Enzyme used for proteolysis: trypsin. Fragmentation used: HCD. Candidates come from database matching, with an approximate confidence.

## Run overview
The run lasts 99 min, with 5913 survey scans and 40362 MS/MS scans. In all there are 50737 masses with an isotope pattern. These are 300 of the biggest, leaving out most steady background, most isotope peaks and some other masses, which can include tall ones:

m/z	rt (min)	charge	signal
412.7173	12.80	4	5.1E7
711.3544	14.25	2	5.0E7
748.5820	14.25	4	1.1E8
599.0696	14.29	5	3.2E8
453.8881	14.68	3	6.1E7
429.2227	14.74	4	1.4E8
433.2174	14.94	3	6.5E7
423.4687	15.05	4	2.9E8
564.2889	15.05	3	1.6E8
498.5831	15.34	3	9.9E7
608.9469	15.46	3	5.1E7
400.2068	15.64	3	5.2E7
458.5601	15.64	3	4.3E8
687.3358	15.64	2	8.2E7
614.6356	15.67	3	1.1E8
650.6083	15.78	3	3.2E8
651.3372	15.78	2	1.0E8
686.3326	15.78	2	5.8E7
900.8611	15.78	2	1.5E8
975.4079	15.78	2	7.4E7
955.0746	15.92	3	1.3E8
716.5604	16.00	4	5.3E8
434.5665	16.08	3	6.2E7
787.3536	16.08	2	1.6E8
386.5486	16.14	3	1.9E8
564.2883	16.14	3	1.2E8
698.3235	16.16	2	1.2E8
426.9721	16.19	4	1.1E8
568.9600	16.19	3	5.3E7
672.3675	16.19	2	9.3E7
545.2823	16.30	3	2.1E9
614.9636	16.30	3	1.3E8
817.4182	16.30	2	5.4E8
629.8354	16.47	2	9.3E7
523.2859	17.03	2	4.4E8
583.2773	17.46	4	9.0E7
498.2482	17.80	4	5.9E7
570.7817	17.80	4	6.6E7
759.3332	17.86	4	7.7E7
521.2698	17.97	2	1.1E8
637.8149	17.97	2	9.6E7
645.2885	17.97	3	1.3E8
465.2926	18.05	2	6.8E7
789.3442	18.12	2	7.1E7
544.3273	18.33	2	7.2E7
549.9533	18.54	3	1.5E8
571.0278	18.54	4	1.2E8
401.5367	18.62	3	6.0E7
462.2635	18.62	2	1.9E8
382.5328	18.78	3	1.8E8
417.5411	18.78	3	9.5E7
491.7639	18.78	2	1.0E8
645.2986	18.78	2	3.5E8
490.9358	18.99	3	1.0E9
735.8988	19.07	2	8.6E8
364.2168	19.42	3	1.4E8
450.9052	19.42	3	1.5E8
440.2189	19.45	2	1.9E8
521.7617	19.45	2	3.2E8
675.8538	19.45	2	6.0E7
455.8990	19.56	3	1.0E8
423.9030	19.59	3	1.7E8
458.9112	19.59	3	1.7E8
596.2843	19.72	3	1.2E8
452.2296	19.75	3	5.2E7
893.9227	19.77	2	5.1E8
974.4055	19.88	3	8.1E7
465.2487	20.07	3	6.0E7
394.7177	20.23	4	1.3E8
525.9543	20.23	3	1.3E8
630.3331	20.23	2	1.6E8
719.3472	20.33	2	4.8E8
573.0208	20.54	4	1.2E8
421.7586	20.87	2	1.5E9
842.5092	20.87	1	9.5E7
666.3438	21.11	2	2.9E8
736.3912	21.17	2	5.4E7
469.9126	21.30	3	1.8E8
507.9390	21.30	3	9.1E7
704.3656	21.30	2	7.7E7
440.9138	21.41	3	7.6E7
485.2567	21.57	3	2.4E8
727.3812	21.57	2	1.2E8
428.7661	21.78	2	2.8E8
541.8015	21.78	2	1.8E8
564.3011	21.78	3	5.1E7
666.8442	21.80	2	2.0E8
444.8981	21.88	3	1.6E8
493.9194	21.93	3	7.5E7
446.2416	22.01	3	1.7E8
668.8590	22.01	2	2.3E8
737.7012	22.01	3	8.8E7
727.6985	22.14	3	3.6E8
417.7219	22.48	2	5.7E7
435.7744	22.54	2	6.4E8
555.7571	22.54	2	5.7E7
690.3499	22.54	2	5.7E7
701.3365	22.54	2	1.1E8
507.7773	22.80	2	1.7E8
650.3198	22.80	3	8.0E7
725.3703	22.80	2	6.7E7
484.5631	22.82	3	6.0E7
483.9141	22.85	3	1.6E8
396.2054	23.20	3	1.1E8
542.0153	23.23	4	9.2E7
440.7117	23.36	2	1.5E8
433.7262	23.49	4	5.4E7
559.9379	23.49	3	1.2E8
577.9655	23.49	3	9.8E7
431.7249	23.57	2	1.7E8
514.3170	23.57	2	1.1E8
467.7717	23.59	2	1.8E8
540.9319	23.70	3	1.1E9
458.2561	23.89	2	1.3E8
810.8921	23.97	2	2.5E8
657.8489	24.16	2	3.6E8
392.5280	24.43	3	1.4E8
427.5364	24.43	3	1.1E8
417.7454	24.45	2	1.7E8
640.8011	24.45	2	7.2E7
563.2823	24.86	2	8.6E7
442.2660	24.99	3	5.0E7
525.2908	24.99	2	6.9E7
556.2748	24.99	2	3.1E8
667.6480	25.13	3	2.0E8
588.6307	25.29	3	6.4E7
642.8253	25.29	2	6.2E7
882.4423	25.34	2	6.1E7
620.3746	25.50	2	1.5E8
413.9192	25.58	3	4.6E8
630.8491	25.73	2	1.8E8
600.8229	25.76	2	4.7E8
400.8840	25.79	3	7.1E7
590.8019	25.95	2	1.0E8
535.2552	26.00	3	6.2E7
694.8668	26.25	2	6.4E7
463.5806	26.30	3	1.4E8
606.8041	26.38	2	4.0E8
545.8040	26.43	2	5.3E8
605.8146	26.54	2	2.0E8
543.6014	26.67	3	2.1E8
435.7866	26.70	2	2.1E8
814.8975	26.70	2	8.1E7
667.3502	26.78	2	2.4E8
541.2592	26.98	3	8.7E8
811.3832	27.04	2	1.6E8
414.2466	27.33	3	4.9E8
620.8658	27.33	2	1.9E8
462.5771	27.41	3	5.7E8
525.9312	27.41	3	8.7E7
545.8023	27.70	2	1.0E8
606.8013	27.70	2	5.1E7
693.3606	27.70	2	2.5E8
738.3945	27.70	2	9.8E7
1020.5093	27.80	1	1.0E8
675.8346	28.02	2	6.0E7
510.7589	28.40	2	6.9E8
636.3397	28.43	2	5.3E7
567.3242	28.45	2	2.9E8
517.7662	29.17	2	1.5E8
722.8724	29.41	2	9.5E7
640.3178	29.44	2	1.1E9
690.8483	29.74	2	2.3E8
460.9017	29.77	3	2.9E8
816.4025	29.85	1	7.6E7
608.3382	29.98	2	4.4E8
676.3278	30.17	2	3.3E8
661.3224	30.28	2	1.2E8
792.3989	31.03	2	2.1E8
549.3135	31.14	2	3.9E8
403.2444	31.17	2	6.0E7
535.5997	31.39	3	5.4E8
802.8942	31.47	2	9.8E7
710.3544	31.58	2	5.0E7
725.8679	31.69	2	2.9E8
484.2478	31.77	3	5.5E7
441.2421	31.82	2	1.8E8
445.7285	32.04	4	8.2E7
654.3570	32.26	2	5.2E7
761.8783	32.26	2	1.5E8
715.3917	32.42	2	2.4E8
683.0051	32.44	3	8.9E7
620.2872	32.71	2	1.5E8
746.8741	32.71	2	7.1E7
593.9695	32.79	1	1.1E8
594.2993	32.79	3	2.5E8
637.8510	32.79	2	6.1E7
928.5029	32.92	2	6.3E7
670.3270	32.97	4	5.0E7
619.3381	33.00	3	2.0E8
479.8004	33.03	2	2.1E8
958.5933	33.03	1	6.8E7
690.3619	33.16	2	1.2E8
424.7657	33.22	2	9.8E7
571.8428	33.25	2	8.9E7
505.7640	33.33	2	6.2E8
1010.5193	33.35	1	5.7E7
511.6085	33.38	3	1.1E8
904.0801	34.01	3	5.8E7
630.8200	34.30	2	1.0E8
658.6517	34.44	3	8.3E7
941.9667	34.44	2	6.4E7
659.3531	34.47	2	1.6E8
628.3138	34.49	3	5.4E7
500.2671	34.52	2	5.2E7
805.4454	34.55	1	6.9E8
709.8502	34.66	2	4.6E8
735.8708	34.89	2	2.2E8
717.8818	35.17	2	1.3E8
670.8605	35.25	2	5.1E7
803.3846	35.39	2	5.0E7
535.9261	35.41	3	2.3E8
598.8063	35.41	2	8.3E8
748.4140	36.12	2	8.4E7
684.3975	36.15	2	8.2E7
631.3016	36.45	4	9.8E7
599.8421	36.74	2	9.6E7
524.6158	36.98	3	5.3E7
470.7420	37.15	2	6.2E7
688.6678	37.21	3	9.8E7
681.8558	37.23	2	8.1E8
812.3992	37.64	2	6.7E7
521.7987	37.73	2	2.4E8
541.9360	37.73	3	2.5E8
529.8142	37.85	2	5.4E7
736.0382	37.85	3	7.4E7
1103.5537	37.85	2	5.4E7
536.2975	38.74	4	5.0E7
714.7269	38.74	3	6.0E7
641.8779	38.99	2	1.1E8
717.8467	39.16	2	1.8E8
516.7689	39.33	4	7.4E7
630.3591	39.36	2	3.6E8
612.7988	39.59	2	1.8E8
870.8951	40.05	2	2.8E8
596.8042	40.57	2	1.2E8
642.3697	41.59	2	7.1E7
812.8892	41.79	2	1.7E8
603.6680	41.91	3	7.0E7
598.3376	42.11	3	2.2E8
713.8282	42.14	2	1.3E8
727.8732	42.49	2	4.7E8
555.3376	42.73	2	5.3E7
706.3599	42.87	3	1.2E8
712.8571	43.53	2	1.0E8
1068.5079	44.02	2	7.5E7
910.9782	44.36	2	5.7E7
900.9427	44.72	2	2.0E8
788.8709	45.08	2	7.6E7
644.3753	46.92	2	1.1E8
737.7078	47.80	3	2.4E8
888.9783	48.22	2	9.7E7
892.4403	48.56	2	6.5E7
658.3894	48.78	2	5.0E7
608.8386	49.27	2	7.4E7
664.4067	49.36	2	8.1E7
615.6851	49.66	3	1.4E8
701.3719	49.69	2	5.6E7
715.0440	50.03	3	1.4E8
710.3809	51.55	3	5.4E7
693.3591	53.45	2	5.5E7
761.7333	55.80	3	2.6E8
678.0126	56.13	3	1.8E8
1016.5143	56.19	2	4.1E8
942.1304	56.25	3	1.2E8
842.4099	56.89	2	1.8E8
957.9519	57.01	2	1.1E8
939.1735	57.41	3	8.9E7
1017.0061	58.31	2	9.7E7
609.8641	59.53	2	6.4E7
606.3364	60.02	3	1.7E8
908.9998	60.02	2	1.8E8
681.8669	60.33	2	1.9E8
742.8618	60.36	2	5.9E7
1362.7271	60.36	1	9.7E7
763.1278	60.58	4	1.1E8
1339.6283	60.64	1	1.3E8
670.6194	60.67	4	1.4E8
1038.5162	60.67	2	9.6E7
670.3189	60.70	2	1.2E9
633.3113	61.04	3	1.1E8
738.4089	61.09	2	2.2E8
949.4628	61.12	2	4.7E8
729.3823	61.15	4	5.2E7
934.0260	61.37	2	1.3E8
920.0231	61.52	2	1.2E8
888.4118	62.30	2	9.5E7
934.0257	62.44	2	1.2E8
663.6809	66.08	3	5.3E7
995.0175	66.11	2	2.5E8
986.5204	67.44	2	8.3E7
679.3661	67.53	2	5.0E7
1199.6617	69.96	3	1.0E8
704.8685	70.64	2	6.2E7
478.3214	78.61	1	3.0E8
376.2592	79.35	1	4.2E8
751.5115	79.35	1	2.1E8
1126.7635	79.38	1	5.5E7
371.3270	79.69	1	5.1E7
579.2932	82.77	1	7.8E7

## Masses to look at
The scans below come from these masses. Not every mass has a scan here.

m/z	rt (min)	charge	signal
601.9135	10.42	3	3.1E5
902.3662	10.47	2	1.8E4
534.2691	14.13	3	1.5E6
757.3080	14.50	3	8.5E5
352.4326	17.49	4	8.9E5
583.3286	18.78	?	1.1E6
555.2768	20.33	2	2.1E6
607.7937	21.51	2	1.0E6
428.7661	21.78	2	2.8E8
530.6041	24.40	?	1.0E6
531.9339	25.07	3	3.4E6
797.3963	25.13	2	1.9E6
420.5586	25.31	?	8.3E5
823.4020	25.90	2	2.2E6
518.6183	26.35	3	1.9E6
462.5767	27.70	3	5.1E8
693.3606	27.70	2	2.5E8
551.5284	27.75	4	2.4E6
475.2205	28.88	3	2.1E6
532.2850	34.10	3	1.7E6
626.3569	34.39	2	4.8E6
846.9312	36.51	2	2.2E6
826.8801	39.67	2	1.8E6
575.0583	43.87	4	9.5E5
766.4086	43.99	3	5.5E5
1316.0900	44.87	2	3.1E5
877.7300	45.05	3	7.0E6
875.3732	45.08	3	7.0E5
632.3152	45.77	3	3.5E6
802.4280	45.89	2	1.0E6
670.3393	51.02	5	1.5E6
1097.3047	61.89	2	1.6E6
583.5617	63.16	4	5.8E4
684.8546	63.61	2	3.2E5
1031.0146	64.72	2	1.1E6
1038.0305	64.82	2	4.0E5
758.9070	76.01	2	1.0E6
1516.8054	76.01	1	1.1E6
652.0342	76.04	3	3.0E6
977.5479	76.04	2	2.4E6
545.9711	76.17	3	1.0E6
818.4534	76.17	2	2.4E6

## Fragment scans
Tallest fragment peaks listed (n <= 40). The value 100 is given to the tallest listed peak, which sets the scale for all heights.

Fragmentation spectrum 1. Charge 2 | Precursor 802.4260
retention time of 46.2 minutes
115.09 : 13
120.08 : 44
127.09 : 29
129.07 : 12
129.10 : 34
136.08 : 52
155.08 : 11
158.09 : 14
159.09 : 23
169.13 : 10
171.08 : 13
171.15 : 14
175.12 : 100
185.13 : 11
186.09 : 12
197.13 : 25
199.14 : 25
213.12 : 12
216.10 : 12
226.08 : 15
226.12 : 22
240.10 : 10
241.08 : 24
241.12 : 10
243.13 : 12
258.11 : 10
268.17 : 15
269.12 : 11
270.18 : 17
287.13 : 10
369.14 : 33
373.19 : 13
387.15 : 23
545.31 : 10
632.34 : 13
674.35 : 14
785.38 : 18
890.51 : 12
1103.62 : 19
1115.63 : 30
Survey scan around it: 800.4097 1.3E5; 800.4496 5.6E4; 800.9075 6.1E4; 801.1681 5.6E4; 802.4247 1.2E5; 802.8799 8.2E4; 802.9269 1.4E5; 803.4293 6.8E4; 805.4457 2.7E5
Top hit: VSNTSPQFLLENVR
Confidence: possible
Peak assignments: 175.12 y1 | 120.08 Imm-F | 1115.63 y9 | 158.09 y1-NH3 | 373.19 int PQF | 890.51 y7

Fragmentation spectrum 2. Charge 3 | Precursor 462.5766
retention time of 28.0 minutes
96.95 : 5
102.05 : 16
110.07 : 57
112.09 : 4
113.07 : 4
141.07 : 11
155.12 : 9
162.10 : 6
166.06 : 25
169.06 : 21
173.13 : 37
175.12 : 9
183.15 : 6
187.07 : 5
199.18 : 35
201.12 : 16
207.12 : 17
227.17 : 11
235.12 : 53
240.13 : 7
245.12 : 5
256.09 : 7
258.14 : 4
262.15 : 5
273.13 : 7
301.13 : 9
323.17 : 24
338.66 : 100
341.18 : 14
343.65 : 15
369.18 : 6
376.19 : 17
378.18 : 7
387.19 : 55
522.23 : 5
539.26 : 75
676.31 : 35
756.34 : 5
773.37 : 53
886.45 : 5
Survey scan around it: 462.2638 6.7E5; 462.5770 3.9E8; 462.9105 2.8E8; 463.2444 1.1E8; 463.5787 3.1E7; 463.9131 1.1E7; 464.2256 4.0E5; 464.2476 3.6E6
Top hit: EGSLLLPHYNSR
Confidence: possible
Alternatives: EGSILLPHYNSR - possible
Peak assignments for the first candidate: 338.66 y5^2+ | 539.26 y4 | 110.07 Imm-H | 387.19 b4 | 773.37 y6 | 235.12 int PH | 173.13 int SL-CO | 676.31 y5 | 199.18 int LL-CO | 169.06 b2-H2O | 376.19 y3 | 207.12 int PH-CO | 201.12 int SL | 102.05 a1 | 227.17 int LL | 175.12 y1 | 301.13 int HY | 256.09 b3-H2O | 240.13 int GSL-H2O | 273.13 int HY-CO | 378.18 y6-H2O^2+ | 369.18 b4-H2O | 756.34 y6-NH3 | 522.23 y4-NH3 | 262.15 y2 | 886.45 y7 | 187.07 b2 | 245.12 y2-NH3 | 258.14 int GSL | 112.09 Imm-R-NH3

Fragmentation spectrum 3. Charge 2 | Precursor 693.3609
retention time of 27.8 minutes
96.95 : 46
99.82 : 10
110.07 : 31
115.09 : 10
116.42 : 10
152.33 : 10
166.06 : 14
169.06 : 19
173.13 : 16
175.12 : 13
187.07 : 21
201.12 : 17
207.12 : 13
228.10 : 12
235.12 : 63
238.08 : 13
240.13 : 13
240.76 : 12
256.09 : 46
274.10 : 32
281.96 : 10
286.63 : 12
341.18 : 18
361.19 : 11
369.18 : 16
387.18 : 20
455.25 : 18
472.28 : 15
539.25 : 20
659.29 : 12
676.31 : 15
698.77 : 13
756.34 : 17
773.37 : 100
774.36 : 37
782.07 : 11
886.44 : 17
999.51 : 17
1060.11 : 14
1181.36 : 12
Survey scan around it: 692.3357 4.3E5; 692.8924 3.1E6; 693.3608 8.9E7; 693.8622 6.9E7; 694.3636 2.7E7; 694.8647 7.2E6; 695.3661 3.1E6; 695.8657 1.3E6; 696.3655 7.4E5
Top hit: EGSLLLPHYNSR
Confidence: possible
Alternatives: EGSILLPHYNSR - possible
Peak assignments for the first candidate: 773.37 y6 | 235.12 int PH | 256.09 b3-H2O | 274.10 b3 | 110.07 Imm-H | 187.07 b2 | 387.18 b4 | 539.25 y4 | 169.06 b2-H2O | 886.44 y7 | 201.12 int SL | 756.34 y6-NH3 | 173.13 int SL-CO | 369.18 b4-H2O | 676.31 y5 | 175.12 y1 | 207.12 int PH-CO | 659.29 y5-NH3

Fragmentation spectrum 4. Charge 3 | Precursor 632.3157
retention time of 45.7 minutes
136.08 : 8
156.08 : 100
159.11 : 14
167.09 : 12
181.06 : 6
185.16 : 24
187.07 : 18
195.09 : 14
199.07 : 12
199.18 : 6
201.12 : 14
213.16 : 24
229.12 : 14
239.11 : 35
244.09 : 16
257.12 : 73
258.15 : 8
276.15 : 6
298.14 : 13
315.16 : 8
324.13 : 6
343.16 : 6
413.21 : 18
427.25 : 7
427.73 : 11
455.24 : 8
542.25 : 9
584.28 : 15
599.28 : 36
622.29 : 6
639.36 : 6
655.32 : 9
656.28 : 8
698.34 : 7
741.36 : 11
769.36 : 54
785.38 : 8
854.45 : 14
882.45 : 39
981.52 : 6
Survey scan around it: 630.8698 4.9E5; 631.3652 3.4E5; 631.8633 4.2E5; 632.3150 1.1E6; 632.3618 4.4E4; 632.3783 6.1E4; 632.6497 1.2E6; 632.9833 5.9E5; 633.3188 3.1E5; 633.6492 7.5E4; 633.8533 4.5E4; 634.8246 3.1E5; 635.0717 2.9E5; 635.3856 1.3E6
Top hit: LEKTFHDSPYALAMTK[Carbamyl]
Confidence: unlikely
Alternatives: DAGIGGSSNSASKM[Oxidation]ALKER - unlikely
Peak assignments for the first candidate: 136.08 Imm-Y

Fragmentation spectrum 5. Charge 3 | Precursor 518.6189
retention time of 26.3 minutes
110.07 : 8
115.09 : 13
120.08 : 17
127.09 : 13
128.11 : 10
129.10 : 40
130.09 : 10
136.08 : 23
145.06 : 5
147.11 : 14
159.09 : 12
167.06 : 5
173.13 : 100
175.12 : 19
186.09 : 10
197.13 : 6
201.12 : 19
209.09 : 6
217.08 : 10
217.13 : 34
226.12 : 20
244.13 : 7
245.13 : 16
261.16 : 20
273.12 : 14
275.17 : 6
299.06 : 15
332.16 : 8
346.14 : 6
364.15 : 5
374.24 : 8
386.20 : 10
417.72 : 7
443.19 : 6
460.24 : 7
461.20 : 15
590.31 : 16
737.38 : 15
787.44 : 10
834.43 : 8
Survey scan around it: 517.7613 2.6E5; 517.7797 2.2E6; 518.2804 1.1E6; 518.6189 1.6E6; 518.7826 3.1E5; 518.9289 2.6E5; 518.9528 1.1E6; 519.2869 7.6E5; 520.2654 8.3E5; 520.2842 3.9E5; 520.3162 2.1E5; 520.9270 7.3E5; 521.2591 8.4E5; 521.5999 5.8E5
Top hit: not identified

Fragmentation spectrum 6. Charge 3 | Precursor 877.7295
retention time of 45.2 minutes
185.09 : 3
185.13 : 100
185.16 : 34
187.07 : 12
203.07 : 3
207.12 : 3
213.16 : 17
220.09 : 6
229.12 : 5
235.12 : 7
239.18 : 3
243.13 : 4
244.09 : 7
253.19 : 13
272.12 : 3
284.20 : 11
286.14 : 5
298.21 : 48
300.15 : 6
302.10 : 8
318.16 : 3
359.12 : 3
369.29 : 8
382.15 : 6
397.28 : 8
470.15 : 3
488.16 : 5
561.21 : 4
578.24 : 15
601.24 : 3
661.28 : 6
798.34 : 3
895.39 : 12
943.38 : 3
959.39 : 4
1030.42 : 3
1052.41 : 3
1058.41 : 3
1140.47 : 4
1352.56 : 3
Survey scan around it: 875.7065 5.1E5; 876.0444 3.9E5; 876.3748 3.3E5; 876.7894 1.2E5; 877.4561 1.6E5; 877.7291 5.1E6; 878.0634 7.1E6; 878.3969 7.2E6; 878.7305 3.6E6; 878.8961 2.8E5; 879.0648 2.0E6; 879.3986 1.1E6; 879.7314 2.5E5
Top hit: IALVIDGEGELEMAC[Carbamidomethyl]PHMPSSSSNS
Confidence: possible
Peak assignments: 185.13 b2 | 298.21 b3 | 185.16 int LV-CO | 213.16 int LV | 187.07 int GE | 284.20 int ALV | 302.10 int DGE | 369.29 a4 | 397.28 b4 | 235.12 int PH | 244.09 int GEG | 220.09 y2 | 300.15 int GEL | 229.12 int ID | 286.14 int IDG | 243.13 int EL | 359.12 int DGEG | 203.07 y2-NH3 | 207.12 int PH-CO | 1030.42 y10 | 1052.41 y20-H2O^2+ | 272.12 int PSS

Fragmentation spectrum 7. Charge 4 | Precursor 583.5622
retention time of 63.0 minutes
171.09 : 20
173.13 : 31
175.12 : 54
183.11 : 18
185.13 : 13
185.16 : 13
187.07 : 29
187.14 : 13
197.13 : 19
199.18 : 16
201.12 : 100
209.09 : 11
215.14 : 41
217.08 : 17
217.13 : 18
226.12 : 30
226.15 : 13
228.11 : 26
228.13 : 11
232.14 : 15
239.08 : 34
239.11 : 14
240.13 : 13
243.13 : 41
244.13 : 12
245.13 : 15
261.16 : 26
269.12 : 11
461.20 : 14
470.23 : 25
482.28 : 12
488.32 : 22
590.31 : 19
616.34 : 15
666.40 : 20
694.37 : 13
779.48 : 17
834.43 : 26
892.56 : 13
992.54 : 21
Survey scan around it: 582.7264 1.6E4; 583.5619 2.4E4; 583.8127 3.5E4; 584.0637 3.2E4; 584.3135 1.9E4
Top hit: GELELEKFITHTVPFSEINK
Confidence: possible
Peak assignments: 187.07 b2 | 261.16 y2 | 834.43 y7 | 590.31 y5 | 244.13 y2-NH3

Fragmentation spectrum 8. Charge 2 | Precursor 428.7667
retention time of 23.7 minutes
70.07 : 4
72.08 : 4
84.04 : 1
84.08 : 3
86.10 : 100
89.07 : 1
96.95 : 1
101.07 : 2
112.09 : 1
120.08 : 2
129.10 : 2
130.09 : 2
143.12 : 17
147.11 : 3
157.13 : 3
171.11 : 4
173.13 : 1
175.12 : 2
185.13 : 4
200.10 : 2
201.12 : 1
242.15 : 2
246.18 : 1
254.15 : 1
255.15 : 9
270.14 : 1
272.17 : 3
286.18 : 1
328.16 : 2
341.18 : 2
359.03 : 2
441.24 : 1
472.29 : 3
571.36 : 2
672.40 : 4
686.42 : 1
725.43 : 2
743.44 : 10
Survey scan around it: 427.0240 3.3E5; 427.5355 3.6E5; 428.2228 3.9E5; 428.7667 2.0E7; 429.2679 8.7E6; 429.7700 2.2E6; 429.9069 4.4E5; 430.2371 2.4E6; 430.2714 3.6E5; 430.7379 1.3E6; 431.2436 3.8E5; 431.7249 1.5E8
Top hit: GLAQQLVK
Confidence: likely
Alternatives: LGAQQLVK - unlikely
Peak assignments for the first candidate: 86.10 Imm-L/I | 143.12 a2 | 72.08 Imm-V | 171.11 b2 | 185.13 int LA | 147.11 y1 | 157.13 int LA-CO | 84.08 Imm-K-NH3 | 101.07 Imm-Q | 328.16 int AQQ | 129.10 y1-H2O | 130.09 y1-NH3 | 242.15 b3 | 200.10 int AQ | 246.18 y2 | 686.42 y6 | 84.04 Imm-Q-NH3 | 441.24 int LAQQ

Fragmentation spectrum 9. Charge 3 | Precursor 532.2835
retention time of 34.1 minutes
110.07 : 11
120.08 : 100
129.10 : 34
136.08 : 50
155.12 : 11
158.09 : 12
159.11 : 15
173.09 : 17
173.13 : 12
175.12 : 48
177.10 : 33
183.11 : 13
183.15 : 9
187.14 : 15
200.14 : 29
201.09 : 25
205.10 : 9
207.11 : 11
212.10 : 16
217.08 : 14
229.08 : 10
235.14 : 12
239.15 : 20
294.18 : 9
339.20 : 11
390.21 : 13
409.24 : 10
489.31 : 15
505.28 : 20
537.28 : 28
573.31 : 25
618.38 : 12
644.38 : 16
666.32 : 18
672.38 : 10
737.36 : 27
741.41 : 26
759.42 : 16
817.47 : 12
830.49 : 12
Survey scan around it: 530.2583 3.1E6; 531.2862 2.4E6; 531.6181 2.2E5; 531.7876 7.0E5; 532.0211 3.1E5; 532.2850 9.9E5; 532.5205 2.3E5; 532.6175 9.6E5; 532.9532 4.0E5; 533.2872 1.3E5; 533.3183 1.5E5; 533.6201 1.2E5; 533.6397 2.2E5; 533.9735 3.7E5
Top hit: VRPYGVSVAEFTNR
Confidence: confident
Peak assignments: 120.08 b2-NH3^2+ | 136.08 Imm-Y | 175.12 y1 | 537.28 y4 | 737.36 y6 | 741.41 b7-H2O | 573.31 b5 | 201.09 int AE | 239.15 b2-NH3 | 666.32 y5 | 173.09 int AE-CO | 759.42 b7 | 390.21 y3 | 158.09 y1-NH3 | 672.38 b6

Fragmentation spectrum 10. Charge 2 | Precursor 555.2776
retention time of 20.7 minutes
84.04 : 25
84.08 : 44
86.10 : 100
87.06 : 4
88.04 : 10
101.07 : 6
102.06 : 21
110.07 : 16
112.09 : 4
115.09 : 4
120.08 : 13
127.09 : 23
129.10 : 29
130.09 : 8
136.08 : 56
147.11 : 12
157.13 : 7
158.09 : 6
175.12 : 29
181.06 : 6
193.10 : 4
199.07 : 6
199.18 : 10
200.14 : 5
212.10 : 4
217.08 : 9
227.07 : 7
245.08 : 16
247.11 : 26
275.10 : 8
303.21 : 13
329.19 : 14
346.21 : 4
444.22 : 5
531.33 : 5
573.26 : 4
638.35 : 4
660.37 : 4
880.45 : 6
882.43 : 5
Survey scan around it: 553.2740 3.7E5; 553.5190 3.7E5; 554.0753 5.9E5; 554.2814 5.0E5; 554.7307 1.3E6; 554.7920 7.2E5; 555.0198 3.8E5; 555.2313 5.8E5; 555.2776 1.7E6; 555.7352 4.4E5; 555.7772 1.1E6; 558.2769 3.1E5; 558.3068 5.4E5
Top hit: unassigned

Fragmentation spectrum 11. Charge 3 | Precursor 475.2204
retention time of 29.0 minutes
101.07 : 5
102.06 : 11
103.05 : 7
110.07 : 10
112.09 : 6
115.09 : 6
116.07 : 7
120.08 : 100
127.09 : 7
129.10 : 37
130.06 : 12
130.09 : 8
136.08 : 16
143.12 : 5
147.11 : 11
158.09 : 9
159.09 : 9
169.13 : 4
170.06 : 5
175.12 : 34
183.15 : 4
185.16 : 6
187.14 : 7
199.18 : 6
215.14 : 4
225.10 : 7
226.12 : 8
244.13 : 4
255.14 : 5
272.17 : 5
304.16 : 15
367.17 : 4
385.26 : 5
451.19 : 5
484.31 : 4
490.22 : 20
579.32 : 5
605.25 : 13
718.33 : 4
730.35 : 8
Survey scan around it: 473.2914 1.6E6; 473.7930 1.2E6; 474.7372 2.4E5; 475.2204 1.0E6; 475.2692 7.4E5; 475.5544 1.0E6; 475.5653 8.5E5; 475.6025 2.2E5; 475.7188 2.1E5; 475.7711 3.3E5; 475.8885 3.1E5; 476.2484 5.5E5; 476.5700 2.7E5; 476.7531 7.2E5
Top hit: FDKWELDGEER
Confidence: confident
Peak assignments: 120.08 Imm-F | 175.12 y1 | 490.22 y4 | 304.16 y2 | 605.25 y5 | 102.06 Imm-E | 159.09 Imm-W | 158.09 y1-NH3 | 112.09 Imm-R-NH3 | 718.33 y6 | 244.13 int DK

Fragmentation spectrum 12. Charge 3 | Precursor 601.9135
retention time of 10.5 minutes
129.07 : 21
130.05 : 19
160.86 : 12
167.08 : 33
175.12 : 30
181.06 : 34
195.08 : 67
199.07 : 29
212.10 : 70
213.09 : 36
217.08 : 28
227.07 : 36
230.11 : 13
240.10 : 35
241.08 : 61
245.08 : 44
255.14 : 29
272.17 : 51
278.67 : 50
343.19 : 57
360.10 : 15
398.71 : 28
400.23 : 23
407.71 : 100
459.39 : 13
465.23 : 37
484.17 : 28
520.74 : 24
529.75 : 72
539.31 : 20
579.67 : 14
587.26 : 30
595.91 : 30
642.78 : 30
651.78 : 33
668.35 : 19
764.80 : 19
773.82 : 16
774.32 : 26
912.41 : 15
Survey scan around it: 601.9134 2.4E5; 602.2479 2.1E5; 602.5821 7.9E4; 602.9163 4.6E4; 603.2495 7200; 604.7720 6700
Top hit: QEEDEDEDEERQPR
Confidence: confident
Peak assignments: 407.71 y6^2+ | 529.75 y8^2+ | 241.08 b2-NH3 | 343.19 y5^2+ | 272.17 y2 | 278.67 y4^2+ | 245.08 int ED | 465.23 y7^2+ | 227.07 int ED-H2O | 240.10 b2-H2O | 651.78 y10^2+ | 175.12 y1 | 587.26 y9^2+ | 642.78 y10-H2O^2+ | 595.91 precursor-H2O^3+ | 255.14 y2-NH3 | 398.71 y6-H2O^2+ | 484.17 b4-H2O | 217.08 int ED-CO | 774.32 y12^2+ isotope | 520.74 y8-H2O^2+ | 400.23 y3 | 539.31 y4-NH3 | 668.35 y5-NH3 | 773.82 y12^2+ | 912.41 y7-NH3 | 360.10 int DED | 230.11 a2

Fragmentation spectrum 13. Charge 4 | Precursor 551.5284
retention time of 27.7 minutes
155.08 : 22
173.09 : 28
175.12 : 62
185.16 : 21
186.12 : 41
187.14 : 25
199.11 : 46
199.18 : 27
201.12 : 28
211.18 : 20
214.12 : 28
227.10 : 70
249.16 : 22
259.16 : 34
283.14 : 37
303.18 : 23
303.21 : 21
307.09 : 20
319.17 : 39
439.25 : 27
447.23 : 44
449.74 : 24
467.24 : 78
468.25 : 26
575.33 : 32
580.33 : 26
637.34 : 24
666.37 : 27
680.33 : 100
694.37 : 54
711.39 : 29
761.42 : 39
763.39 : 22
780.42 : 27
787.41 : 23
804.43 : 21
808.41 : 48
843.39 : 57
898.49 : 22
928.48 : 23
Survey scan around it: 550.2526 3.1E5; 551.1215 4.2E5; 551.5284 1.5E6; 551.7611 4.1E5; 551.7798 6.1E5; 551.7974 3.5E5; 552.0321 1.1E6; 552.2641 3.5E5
Top hit: unidentified

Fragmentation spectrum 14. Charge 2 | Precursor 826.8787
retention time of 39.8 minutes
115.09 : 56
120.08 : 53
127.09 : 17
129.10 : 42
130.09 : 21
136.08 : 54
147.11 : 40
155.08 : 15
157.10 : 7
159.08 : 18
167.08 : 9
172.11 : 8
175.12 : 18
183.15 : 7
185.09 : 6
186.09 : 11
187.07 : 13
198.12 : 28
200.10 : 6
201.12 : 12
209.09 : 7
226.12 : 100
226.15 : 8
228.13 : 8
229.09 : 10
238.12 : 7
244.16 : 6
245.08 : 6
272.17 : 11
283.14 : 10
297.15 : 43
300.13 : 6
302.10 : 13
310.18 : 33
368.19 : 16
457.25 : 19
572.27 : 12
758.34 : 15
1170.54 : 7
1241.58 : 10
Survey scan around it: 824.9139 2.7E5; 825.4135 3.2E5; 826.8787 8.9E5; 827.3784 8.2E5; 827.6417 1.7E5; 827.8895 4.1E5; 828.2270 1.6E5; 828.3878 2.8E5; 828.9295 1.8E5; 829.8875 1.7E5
Top hit: DAPQAANNLGEDFYK
Confidence: confident
Peak assignments: 136.08 Imm-Y | 120.08 Imm-F | 297.15 int APQ | 129.10 y1-H2O | 147.11 y1 | 310.18 y2 | 130.09 y1-NH3 | 457.25 y3 | 159.08 a2 | 368.19 int APQA | 758.34 y6 | 187.07 b2 | 302.10 int GED | 572.27 y4 | 1241.58 y11 | 1170.54 y10 | 300.13 int ANN

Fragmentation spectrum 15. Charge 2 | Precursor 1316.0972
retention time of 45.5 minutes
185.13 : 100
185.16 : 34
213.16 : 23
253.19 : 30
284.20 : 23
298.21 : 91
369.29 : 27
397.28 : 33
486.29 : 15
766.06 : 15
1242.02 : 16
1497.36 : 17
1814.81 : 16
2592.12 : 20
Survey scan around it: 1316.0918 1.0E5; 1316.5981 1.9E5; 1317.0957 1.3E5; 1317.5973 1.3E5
Top hit: IALVIDGEGELEMAC[Carbamidomethyl]PHMPSSSSNS
Confidence: possible
Peak assignments: 185.13 b2 | 298.21 b3 | 185.16 int LV-CO | 397.28 b4 | 369.29 a4 | 284.20 int ALV | 213.16 int LV

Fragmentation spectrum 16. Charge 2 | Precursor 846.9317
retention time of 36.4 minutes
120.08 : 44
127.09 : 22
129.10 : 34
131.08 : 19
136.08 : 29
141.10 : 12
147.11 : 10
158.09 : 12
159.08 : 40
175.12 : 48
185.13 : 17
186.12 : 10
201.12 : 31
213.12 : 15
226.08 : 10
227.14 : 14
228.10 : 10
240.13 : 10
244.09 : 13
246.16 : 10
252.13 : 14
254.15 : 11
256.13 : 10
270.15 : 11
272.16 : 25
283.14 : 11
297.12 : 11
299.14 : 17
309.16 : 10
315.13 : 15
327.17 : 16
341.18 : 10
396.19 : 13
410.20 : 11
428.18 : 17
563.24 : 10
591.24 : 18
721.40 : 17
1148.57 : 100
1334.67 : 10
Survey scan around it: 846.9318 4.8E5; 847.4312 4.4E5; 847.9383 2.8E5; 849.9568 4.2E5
Top hit: SALSSVPSNEYVNVAR
Confidence: probable
Peak assignments: 1148.57 y10 | 175.12 y1 | 159.08 b2 | 201.12 int LS | 136.08 Imm-Y | 272.16 b3 | 131.08 a2 | 591.24 int PSNEY | 721.40 y6 | 428.18 int PSNE | 299.14 int PSN | 185.13 int AL | 244.09 int NE | 158.09 y1-NH3 | 254.15 b3-H2O | 226.08 int NE-H2O | 341.18 b4-H2O | 246.16 y2 | 1334.67 y12

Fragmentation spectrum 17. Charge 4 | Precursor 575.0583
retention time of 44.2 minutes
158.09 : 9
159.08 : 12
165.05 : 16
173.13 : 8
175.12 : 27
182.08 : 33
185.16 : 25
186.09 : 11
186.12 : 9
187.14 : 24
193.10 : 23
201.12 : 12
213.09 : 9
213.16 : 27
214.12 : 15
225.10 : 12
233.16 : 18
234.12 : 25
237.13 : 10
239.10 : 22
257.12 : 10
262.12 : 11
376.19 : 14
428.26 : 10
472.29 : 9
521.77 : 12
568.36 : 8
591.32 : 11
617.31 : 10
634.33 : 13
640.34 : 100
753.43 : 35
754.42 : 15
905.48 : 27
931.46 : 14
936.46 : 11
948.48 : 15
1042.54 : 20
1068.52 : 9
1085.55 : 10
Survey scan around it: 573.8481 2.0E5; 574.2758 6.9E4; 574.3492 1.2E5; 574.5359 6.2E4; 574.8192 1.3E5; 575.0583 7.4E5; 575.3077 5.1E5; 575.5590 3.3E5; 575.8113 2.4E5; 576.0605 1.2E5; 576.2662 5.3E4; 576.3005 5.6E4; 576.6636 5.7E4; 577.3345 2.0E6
Top hit: ASIRPDIVNFVHSNISK[Carbamyl]NSR
Confidence: unlikely
Peak assignments: 640.34 b6 | 753.43 b7 | 175.12 y1 | 948.48 y8 | 376.19 y3 | 931.46 y8-NH3 | 634.33 y5 | 159.08 b2 | 428.26 b4 | 1085.55 y9 | 158.09 y1-NH3 | 1068.52 y9-NH3

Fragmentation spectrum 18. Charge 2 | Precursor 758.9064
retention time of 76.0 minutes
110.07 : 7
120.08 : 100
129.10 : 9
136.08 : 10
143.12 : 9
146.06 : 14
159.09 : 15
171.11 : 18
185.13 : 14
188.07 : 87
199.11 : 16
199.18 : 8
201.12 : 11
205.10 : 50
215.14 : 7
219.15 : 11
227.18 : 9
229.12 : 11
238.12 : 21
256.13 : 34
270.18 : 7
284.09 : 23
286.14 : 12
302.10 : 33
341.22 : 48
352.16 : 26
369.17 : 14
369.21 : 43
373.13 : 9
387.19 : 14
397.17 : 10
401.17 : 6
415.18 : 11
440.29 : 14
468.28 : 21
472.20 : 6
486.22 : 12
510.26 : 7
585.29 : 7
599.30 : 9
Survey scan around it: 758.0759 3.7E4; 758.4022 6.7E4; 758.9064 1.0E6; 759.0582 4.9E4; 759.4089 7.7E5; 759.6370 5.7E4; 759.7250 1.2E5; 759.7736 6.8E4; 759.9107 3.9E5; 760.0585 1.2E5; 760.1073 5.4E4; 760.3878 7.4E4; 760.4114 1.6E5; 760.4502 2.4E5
Top hit: EGDIIAVPTGIVFW
Confidence: probable
Peak assignments: 120.08 Imm-F | 205.10 y1 | 369.21 int AVPT | 256.13 int PTG | 302.10 b3 | 352.16 y2 | 284.09 b3-H2O | 468.28 int PTGIV | 238.12 int PTG-H2O | 159.09 Imm-W | 387.19 a4 | 286.14 int GDI | 415.18 b4 | 397.17 b4-H2O | 599.30 b6 | 270.18 int GIV | 510.26 b5-H2O

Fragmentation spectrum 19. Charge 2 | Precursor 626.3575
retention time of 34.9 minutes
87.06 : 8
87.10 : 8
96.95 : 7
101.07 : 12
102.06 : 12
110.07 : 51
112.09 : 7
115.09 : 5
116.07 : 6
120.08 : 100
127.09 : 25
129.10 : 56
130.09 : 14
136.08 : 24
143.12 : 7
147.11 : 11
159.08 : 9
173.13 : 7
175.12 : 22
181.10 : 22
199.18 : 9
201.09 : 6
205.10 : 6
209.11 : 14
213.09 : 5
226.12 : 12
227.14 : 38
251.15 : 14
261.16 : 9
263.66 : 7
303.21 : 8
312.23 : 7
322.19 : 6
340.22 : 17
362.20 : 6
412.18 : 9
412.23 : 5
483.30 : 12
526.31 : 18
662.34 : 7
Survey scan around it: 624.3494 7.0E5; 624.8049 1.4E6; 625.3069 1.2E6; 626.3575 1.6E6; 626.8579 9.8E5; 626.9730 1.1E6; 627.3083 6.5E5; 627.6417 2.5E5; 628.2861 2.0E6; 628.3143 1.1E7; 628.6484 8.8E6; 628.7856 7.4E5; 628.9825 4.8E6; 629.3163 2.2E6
Top hit: [Acetyl]-ALILHATQTNK
Confidence: confident
Peak assignments: 129.10 y1-H2O | 110.07 Imm-H | 227.14 b2 | 340.22 b3 | 130.09 y1-NH3 | 101.07 Imm-Q | 147.11 y1 | 261.16 y2 | 87.06 Imm-N | 312.23 a3 | 662.34 y6 | 322.19 int LHA | 362.20 y3

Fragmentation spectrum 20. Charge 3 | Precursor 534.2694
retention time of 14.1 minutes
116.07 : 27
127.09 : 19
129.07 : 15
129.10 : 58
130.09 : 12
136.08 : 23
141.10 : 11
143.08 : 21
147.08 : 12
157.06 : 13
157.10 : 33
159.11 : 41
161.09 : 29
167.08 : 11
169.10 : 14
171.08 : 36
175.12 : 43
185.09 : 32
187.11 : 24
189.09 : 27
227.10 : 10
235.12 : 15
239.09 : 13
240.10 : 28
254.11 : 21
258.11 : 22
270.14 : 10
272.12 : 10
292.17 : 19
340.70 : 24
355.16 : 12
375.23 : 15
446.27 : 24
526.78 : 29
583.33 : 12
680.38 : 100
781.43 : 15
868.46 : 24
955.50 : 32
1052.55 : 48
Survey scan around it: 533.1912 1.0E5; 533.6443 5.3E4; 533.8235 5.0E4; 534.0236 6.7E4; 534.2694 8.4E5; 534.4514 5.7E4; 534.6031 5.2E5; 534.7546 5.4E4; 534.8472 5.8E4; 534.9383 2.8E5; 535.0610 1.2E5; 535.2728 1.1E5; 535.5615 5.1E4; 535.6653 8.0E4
Top hit: VSTSSSPSSTPHASLR
Confidence: confident
Peak assignments: 680.38 y6 | 1052.55 y10 | 175.12 y1 | 159.11 a2 | 171.08 int ST-H2O | 157.10 int SP-CO | 185.09 int SP | 955.50 y9 | 161.09 int ST-CO | 526.78 y10^2+ | 189.09 int ST | 187.11 b2 | 868.46 y8 | 446.27 y4 | 340.70 y6^2+ | 254.11 int SSP-H2O | 292.17 y5^2+ | 235.12 int PH | 781.43 y7 | 375.23 y3 | 169.10 b2-H2O | 583.33 y5 | 167.08 int SP-H2O | 272.12 int SSP | 270.14 b3-H2O

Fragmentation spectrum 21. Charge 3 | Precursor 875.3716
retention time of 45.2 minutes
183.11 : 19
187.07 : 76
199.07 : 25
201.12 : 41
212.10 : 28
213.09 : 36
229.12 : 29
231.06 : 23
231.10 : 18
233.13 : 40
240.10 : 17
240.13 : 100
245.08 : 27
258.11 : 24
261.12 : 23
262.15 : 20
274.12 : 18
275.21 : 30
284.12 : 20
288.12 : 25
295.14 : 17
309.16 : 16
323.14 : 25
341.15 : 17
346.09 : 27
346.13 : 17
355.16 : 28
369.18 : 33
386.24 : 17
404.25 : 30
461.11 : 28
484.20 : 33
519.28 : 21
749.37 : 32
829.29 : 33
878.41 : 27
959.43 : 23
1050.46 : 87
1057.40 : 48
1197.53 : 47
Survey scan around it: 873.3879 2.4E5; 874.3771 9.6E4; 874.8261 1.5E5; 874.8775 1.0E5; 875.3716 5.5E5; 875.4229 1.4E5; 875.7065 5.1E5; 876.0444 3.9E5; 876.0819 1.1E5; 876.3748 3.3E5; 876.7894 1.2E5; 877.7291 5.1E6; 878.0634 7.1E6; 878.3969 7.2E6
Top hit: ADAPAAEDDDDLDLFGDETEDEKK
Confidence: probable
Peak assignments: 240.13 int APA | 1050.46 y9 | 187.07 b2 | 1197.53 y10 | 484.20 int PAAED | 369.18 int PAAE | 749.37 y6 | 275.21 y2 | 404.25 y3 | 355.16 b4 | 461.11 int DDDD | 346.09 int DDD | 878.41 y7 | 258.11 b3 | 519.28 y4 | 284.12 int DAP | 386.24 y3-H2O | 346.13 int DET | 240.10 b3-H2O

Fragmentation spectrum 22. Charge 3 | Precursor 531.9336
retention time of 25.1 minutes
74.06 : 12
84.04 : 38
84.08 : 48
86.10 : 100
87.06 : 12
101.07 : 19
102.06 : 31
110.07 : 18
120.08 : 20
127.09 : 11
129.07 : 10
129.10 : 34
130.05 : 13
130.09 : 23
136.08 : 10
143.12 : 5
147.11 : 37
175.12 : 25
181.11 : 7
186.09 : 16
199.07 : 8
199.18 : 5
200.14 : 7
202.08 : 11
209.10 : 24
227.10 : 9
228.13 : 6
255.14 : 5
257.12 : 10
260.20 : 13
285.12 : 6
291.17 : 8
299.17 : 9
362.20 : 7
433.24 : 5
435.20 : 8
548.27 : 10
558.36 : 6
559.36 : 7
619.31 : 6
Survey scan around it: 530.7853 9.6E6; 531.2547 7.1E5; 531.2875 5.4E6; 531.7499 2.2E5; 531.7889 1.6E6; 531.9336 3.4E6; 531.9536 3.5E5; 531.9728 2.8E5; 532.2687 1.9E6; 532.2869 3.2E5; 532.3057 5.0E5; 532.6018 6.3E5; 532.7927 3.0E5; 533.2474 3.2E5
Top hit: HAPEIEQGLADAAGSK
Confidence: confident
Peak assignments: 86.10 Imm-L/I | 84.08 Imm-K-NH3 | 84.04 Imm-E-H2O | 147.11 y1 | 129.10 y1-H2O | 102.06 Imm-E | 209.10 b2 | 130.09 y1-NH3 | 101.07 Imm-Q | 110.07 Imm-H | 186.09 int QG | 74.06 y1^2+ | 129.07 int AG | 548.27 b5 | 227.10 int PE | 299.17 int QGL | 291.17 y3 | 435.20 b4 | 362.20 y4 | 181.11 a2 | 619.31 y7 | 433.24 y5

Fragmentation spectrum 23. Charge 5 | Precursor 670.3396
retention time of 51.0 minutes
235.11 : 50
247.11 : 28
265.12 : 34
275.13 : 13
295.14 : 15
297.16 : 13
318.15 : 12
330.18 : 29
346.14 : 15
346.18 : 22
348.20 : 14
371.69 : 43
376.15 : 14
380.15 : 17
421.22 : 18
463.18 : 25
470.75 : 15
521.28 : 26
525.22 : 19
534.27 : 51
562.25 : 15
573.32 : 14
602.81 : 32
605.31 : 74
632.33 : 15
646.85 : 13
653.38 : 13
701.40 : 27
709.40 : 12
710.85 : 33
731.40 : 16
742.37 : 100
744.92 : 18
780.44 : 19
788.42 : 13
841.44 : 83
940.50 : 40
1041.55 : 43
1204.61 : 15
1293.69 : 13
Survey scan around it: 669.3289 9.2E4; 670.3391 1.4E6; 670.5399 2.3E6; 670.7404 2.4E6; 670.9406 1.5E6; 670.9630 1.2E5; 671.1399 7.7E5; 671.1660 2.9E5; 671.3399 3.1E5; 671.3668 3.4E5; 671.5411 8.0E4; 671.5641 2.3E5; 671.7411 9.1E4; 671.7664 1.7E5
Top hit: no peptide assigned

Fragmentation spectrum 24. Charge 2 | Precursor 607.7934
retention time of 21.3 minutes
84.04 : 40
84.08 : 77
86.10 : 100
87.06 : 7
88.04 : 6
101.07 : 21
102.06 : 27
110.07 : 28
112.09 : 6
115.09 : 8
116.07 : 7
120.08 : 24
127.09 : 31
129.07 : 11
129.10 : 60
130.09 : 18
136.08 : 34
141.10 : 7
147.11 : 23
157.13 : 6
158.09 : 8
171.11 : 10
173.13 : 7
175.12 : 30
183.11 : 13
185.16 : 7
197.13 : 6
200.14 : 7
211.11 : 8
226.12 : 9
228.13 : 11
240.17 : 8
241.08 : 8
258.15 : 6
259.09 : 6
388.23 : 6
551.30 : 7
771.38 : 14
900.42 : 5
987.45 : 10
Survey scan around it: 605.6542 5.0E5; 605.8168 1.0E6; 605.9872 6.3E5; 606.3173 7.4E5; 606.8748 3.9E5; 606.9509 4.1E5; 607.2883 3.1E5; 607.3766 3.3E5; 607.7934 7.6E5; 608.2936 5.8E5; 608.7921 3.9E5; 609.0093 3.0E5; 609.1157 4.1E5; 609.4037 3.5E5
Top hit: LNSEGYYGGVR
Confidence: confident
Peak assignments: 86.10 Imm-L/I | 84.04 Imm-E-H2O | 136.08 Imm-Y | 175.12 y1 | 102.06 Imm-E | 771.38 y7 | 228.13 b2 | 987.45 y9 | 211.11 b2-NH3 | 158.09 y1-NH3 | 87.06 Imm-N | 551.30 y5 | 200.14 a2 | 112.09 Imm-R-NH3 | 388.23 y4 | 900.42 y8

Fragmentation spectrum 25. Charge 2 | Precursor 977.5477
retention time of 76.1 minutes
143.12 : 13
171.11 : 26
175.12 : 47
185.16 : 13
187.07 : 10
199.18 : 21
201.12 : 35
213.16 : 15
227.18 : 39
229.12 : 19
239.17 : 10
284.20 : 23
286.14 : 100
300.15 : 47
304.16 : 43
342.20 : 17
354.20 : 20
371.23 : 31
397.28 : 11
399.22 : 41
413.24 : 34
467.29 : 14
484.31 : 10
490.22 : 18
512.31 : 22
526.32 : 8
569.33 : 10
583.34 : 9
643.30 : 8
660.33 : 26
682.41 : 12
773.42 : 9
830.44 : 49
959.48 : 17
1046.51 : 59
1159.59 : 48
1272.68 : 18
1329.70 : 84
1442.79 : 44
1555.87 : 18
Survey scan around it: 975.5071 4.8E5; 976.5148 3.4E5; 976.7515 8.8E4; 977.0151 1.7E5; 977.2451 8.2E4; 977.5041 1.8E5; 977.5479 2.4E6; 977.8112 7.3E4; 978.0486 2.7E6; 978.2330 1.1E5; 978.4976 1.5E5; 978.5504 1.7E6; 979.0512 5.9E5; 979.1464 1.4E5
Top hit: VADILLGLLSEGLGLGEER
Confidence: confident
Peak assignments: 286.14 b3 | 1329.70 y13 | 1046.51 y10 | 830.44 y8 | 1159.59 y11 | 300.15 int ADI | 175.12 y1 | 1442.79 y14 | 304.16 y2 | 399.22 b4 | 227.18 int IL | 201.12 int LS | 413.24 int ADIL | 371.23 a4 | 171.11 b2 | 660.33 y6 | 284.20 int LLG | 512.31 b5 | 199.18 int IL-CO | 229.12 int DI | 490.22 y4 | 1555.87 y15 | 1272.68 y12 | 959.48 y9 | 342.20 int DIL | 143.12 a2 | 682.41 b7 | 397.28 int ILLG | 484.31 a5 | 187.07 int AD | 773.42 y7 | 643.30 y6-NH3

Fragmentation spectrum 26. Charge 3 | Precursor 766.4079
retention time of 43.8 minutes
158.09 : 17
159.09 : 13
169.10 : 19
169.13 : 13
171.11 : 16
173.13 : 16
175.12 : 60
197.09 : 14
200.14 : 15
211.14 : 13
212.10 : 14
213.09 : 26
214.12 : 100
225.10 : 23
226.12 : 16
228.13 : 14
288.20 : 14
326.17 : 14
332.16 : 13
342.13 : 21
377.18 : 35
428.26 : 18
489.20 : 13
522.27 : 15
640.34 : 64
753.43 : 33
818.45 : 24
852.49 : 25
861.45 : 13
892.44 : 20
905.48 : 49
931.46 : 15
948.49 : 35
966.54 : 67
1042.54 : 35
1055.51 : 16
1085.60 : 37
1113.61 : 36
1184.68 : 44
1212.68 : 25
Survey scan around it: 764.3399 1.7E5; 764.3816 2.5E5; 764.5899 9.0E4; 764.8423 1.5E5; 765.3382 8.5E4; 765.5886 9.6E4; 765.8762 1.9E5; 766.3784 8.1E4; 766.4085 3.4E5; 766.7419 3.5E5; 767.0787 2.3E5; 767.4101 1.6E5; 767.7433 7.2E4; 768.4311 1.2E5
Top hit: ASIRPDIVNFVHSNISK[Carbamyl]NSR
Confidence: likely
Peak assignments: 966.54 b9 | 640.34 b6 | 175.12 y1 | 1184.68 a11 | 1113.61 b10 | 948.49 y8 | 753.43 b7 | 1212.68 b11 | 852.49 b8 | 428.26 b4 | 158.09 y1-NH3 | 931.46 y8-NH3 | 326.17 int PDI | 861.45 y7

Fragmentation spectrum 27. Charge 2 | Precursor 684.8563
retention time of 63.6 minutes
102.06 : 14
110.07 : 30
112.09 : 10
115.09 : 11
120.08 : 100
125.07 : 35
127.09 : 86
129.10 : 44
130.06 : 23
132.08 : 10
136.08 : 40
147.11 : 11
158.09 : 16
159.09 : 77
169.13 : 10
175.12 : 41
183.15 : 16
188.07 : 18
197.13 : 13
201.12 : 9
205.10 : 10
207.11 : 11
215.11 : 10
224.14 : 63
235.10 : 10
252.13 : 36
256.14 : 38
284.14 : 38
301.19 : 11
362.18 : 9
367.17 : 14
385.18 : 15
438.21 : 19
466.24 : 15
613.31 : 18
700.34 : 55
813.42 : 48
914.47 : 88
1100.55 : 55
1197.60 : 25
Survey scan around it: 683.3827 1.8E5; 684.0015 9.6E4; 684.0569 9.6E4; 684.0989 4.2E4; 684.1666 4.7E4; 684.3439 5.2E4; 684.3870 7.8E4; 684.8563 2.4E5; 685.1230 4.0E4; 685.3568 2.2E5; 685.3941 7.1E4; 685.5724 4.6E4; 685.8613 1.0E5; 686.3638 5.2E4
Top hit: [Carbamyl]-KPWTLSFSFGR
Confidence: likely
Alternatives: K[Carbamyl]PWTLSFSFGR - unlikely
Peak assignments for the first candidate: 120.08 Imm-F | 914.47 y8 | 159.09 Imm-W | 1100.55 y9 | 700.34 y6 | 813.42 y7 | 175.12 y1 | 256.14 int PW-CO | 284.14 int PW | 252.13 b2-NH3 | 1197.60 y10 | 438.21 b3-NH3 | 613.31 y5 | 158.09 y1-NH3 | 385.18 int PWT | 466.24 y4 | 367.17 int PWT-H2O | 207.11 int SF-CO | 112.09 Imm-R-NH3 | 205.10 int FG | 235.10 int SF | 215.11 y2-NH3 | 201.12 int LS | 362.18 y3-NH3

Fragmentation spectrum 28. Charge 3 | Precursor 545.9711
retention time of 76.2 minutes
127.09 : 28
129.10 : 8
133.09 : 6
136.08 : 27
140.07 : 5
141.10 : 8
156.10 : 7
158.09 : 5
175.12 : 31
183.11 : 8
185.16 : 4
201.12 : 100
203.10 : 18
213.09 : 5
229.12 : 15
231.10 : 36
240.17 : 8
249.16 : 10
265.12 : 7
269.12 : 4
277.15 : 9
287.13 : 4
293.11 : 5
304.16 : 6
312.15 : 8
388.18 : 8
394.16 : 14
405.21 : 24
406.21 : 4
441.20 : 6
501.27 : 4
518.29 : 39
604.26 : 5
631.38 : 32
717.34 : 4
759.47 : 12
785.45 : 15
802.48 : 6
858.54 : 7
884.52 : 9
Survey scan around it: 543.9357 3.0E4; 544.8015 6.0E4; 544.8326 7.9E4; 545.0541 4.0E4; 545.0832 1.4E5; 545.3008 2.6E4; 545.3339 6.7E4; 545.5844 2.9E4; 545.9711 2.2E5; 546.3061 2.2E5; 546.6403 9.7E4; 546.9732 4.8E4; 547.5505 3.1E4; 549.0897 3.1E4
Top hit: DLTEYLVK[Carbamyl]ILTER
Confidence: probable
Peak assignments: 201.12 a2 | 518.29 y4 | 231.10 int TE | 631.38 y5 | 175.12 y1 | 136.08 Imm-Y | 405.21 y3 | 203.10 int TE-CO | 229.12 b2 | 785.45 y6-NH3 | 394.16 int TEY | 249.16 int YL-CO | 277.15 int YL | 884.52 y7-NH3 | 312.15 b3-H2O | 388.18 y3-NH3 | 265.12 int EY-CO | 441.20 b4-H2O | 802.48 y6 | 304.16 y2 | 158.09 y1-NH3 | 293.11 int EY | 604.26 b5-H2O | 213.09 int TE-H2O | 717.34 b6-H2O | 287.13 y2-NH3 | 501.27 y4-NH3

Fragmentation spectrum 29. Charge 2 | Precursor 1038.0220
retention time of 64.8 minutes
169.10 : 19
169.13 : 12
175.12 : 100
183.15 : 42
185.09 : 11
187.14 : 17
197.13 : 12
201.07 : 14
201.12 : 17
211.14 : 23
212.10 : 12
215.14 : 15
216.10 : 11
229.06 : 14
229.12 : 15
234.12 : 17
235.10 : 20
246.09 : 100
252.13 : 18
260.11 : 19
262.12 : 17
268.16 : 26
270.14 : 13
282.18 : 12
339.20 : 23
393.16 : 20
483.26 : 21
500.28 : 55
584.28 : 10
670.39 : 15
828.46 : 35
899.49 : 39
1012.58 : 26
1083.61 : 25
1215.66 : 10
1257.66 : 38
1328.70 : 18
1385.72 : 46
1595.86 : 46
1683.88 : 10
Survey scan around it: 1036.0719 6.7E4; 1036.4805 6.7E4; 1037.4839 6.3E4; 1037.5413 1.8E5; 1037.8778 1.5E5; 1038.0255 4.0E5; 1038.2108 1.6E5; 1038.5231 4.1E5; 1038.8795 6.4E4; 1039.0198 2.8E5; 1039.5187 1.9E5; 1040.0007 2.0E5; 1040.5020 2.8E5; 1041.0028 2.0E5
Top hit: MNFSPLGAC[Propionamide]ALAGTGLPIDR
Confidence: probable
Peak assignments: 246.09 b2 | 175.12 y1 | 500.28 y4 | 1595.86 y16 | 1385.72 y14 | 183.15 int PL-CO | 899.49 y9 | 1257.66 y12 | 828.46 y8 | 268.16 int PLG | 1012.58 y10 | 1083.61 y11 | 211.14 int PL | 339.20 int PLGA | 483.26 y4-NH3 | 393.16 b3 | 1328.70 y13 | 262.12 int NF | 234.12 int NF-CO | 201.12 int ID-CO | 229.12 int ID | 670.39 y6 | 229.06 b2-NH3 | 185.09 int SP | 216.10 int GTG | 584.28 int PLGAC[Propionamide]A

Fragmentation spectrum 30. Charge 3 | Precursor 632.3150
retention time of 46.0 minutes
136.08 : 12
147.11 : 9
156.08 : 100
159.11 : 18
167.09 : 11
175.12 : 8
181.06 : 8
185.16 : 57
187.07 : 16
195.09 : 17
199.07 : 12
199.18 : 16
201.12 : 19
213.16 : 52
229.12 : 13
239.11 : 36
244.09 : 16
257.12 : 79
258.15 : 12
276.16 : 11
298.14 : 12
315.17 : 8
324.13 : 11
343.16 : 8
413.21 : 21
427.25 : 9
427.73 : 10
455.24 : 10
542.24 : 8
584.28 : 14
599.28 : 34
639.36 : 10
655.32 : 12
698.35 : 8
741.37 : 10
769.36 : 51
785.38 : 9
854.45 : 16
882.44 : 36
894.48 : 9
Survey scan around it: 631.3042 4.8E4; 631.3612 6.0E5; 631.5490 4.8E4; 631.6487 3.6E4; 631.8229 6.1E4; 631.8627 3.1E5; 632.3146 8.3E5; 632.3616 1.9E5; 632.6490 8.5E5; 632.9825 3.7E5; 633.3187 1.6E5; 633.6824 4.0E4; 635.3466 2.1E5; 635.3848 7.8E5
Top hit: DVTMTPPSPSLIQKEDH
Confidence: unlikely
Alternatives: LEK[Carbamyl]TFHDSPYALAMTK - unlikely; [Carbamyl]-LEKTFHDSPYALAMTK - unlikely
Peak assignments for the first candidate: 156.08 y1 | 298.14 b3-H2O

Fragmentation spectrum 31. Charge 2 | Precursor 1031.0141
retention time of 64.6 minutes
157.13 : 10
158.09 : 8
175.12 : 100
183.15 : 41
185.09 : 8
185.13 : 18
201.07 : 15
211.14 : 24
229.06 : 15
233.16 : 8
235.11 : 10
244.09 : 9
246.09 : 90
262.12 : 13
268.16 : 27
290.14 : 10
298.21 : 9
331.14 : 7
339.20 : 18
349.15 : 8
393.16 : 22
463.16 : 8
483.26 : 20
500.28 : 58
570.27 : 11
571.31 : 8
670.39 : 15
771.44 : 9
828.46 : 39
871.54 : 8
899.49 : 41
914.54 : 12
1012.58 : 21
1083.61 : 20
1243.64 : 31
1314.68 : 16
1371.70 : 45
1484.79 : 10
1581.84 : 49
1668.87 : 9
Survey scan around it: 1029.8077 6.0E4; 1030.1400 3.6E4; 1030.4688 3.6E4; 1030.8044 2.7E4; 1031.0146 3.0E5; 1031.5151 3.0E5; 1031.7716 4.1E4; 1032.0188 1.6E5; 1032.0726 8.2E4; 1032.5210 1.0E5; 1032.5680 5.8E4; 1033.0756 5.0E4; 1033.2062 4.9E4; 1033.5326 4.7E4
Relative to scan 29, the neutral mass is about 14.02 Da lighter. The peaks in common include that scan's b3, y1, y4, y6, y8, y9, y10 and y11. Moved by the same mass: that scan's y12 to 1243.64, y13 to 1314.68, y14 to 1371.70, y16 to 1581.84.
Top hit: MNFSPLGAC[Carbamidomethyl]ALAGTGLPIDR
Confidence: confident
Peak assignments: 175.12 y1 | 246.09 b2 | 500.28 y4 | 1581.84 y16 | 1371.70 y14 | 899.49 y9 | 183.15 int PL-CO | 828.46 y8 | 1243.64 y12 | 268.16 int PLG | 211.14 int PL | 393.16 b3 | 1012.58 y10 | 483.26 y4-NH3 | 1083.61 y11 | 185.13 int AL | 339.20 int PLGA | 1314.68 y13 | 670.39 y6 | 229.06 b2-NH3 | 262.12 int NF | 570.27 int PLGAC[Carbamidomethyl]A | 1484.79 y15 | 157.13 int AL-CO | 235.11 int FS | 290.14 y2 | 1668.87 y17 | 771.44 y7 | 349.15 int NFS | 463.16 b4-NH3 | 158.09 y1-NH3 | 185.09 int SP | 331.14 int NFS-H2O

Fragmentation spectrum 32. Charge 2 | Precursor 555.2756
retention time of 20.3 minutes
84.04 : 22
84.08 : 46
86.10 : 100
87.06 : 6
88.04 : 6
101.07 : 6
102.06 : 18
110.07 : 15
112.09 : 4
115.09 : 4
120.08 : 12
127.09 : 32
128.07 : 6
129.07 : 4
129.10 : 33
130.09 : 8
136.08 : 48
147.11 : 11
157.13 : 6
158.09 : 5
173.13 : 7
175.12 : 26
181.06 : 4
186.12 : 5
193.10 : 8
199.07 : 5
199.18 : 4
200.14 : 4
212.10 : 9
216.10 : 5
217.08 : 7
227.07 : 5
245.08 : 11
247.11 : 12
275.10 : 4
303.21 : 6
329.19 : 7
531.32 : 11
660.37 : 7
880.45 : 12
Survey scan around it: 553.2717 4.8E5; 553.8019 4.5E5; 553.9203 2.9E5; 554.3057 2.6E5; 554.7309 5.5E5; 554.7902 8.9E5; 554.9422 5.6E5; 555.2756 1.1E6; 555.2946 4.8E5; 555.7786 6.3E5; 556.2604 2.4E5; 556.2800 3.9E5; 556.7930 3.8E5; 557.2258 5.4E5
Top hit: no confident match

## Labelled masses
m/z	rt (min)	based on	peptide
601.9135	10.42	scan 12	QEEDEDEDEERQPR
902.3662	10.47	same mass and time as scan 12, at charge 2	QEEDEDEDEERQPR
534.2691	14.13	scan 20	VSTSSSPSSTPHASLR
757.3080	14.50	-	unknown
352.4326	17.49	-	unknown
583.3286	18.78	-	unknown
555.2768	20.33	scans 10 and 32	unknown
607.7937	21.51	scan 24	LNSEGYYGGVR
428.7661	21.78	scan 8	GLAQQLVK (uncertain)
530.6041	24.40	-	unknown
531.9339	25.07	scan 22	HAPEIEQGLADAAGSK
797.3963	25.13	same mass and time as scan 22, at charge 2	HAPEIEQGLADAAGSK
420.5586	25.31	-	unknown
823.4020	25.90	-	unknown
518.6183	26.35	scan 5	unknown
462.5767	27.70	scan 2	EGSLLLPHYNSR (I or L uncertain)
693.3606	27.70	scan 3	EGSLLLPHYNSR (I or L uncertain)
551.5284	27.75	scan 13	unknown
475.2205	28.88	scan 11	FDKWELDGEER
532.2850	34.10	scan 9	VRPYGVSVAEFTNR
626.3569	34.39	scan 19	[Acetyl]-ALILHATQTNK
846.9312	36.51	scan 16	SALSSVPSNEYVNVAR
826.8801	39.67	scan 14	DAPQAANNLGEDFYK
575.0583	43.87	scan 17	ASIRPDIVNFVHSNISK[Carbamyl]NSR (only a guess)
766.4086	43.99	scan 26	ASIRPDIVNFVHSNISK[Carbamyl]NSR (uncertain)
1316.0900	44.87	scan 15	IALVIDGEGELEMAC[Carbamidomethyl]PHMPSSSSNS (uncertain)
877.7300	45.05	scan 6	IALVIDGEGELEMAC[Carbamidomethyl]PHMPSSSSNS (uncertain)
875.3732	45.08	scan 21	ADAPAAEDDDDLDLFGDETEDEKK
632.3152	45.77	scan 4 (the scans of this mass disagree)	LEKTFHDSPYALAMTK[Carbamyl] (only a guess)
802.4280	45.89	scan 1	VSNTSPQFLLENVR (only a guess)
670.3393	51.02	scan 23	unknown
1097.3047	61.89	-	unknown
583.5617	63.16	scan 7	GELELEKFITHTVPFSEINK (uncertain)
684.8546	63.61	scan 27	[Carbamyl]-KPWTLSFSFGR (site uncertain)
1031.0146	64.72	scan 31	MNFSPLGAC[Carbamidomethyl]ALAGTGLPIDR
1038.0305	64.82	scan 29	MNFSPLGAC[Propionamide]ALAGTGLPIDR
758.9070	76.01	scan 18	EGDIIAVPTGIVFW
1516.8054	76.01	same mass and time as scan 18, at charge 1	EGDIIAVPTGIVFW
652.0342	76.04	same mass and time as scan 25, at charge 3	VADILLGLLSEGLGLGEER
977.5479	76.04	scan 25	VADILLGLLSEGLGLGEER
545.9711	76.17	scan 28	DLTEYLVK[Carbamyl]ILTER
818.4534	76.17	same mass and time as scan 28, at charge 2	DLTEYLVK[Carbamyl]ILTER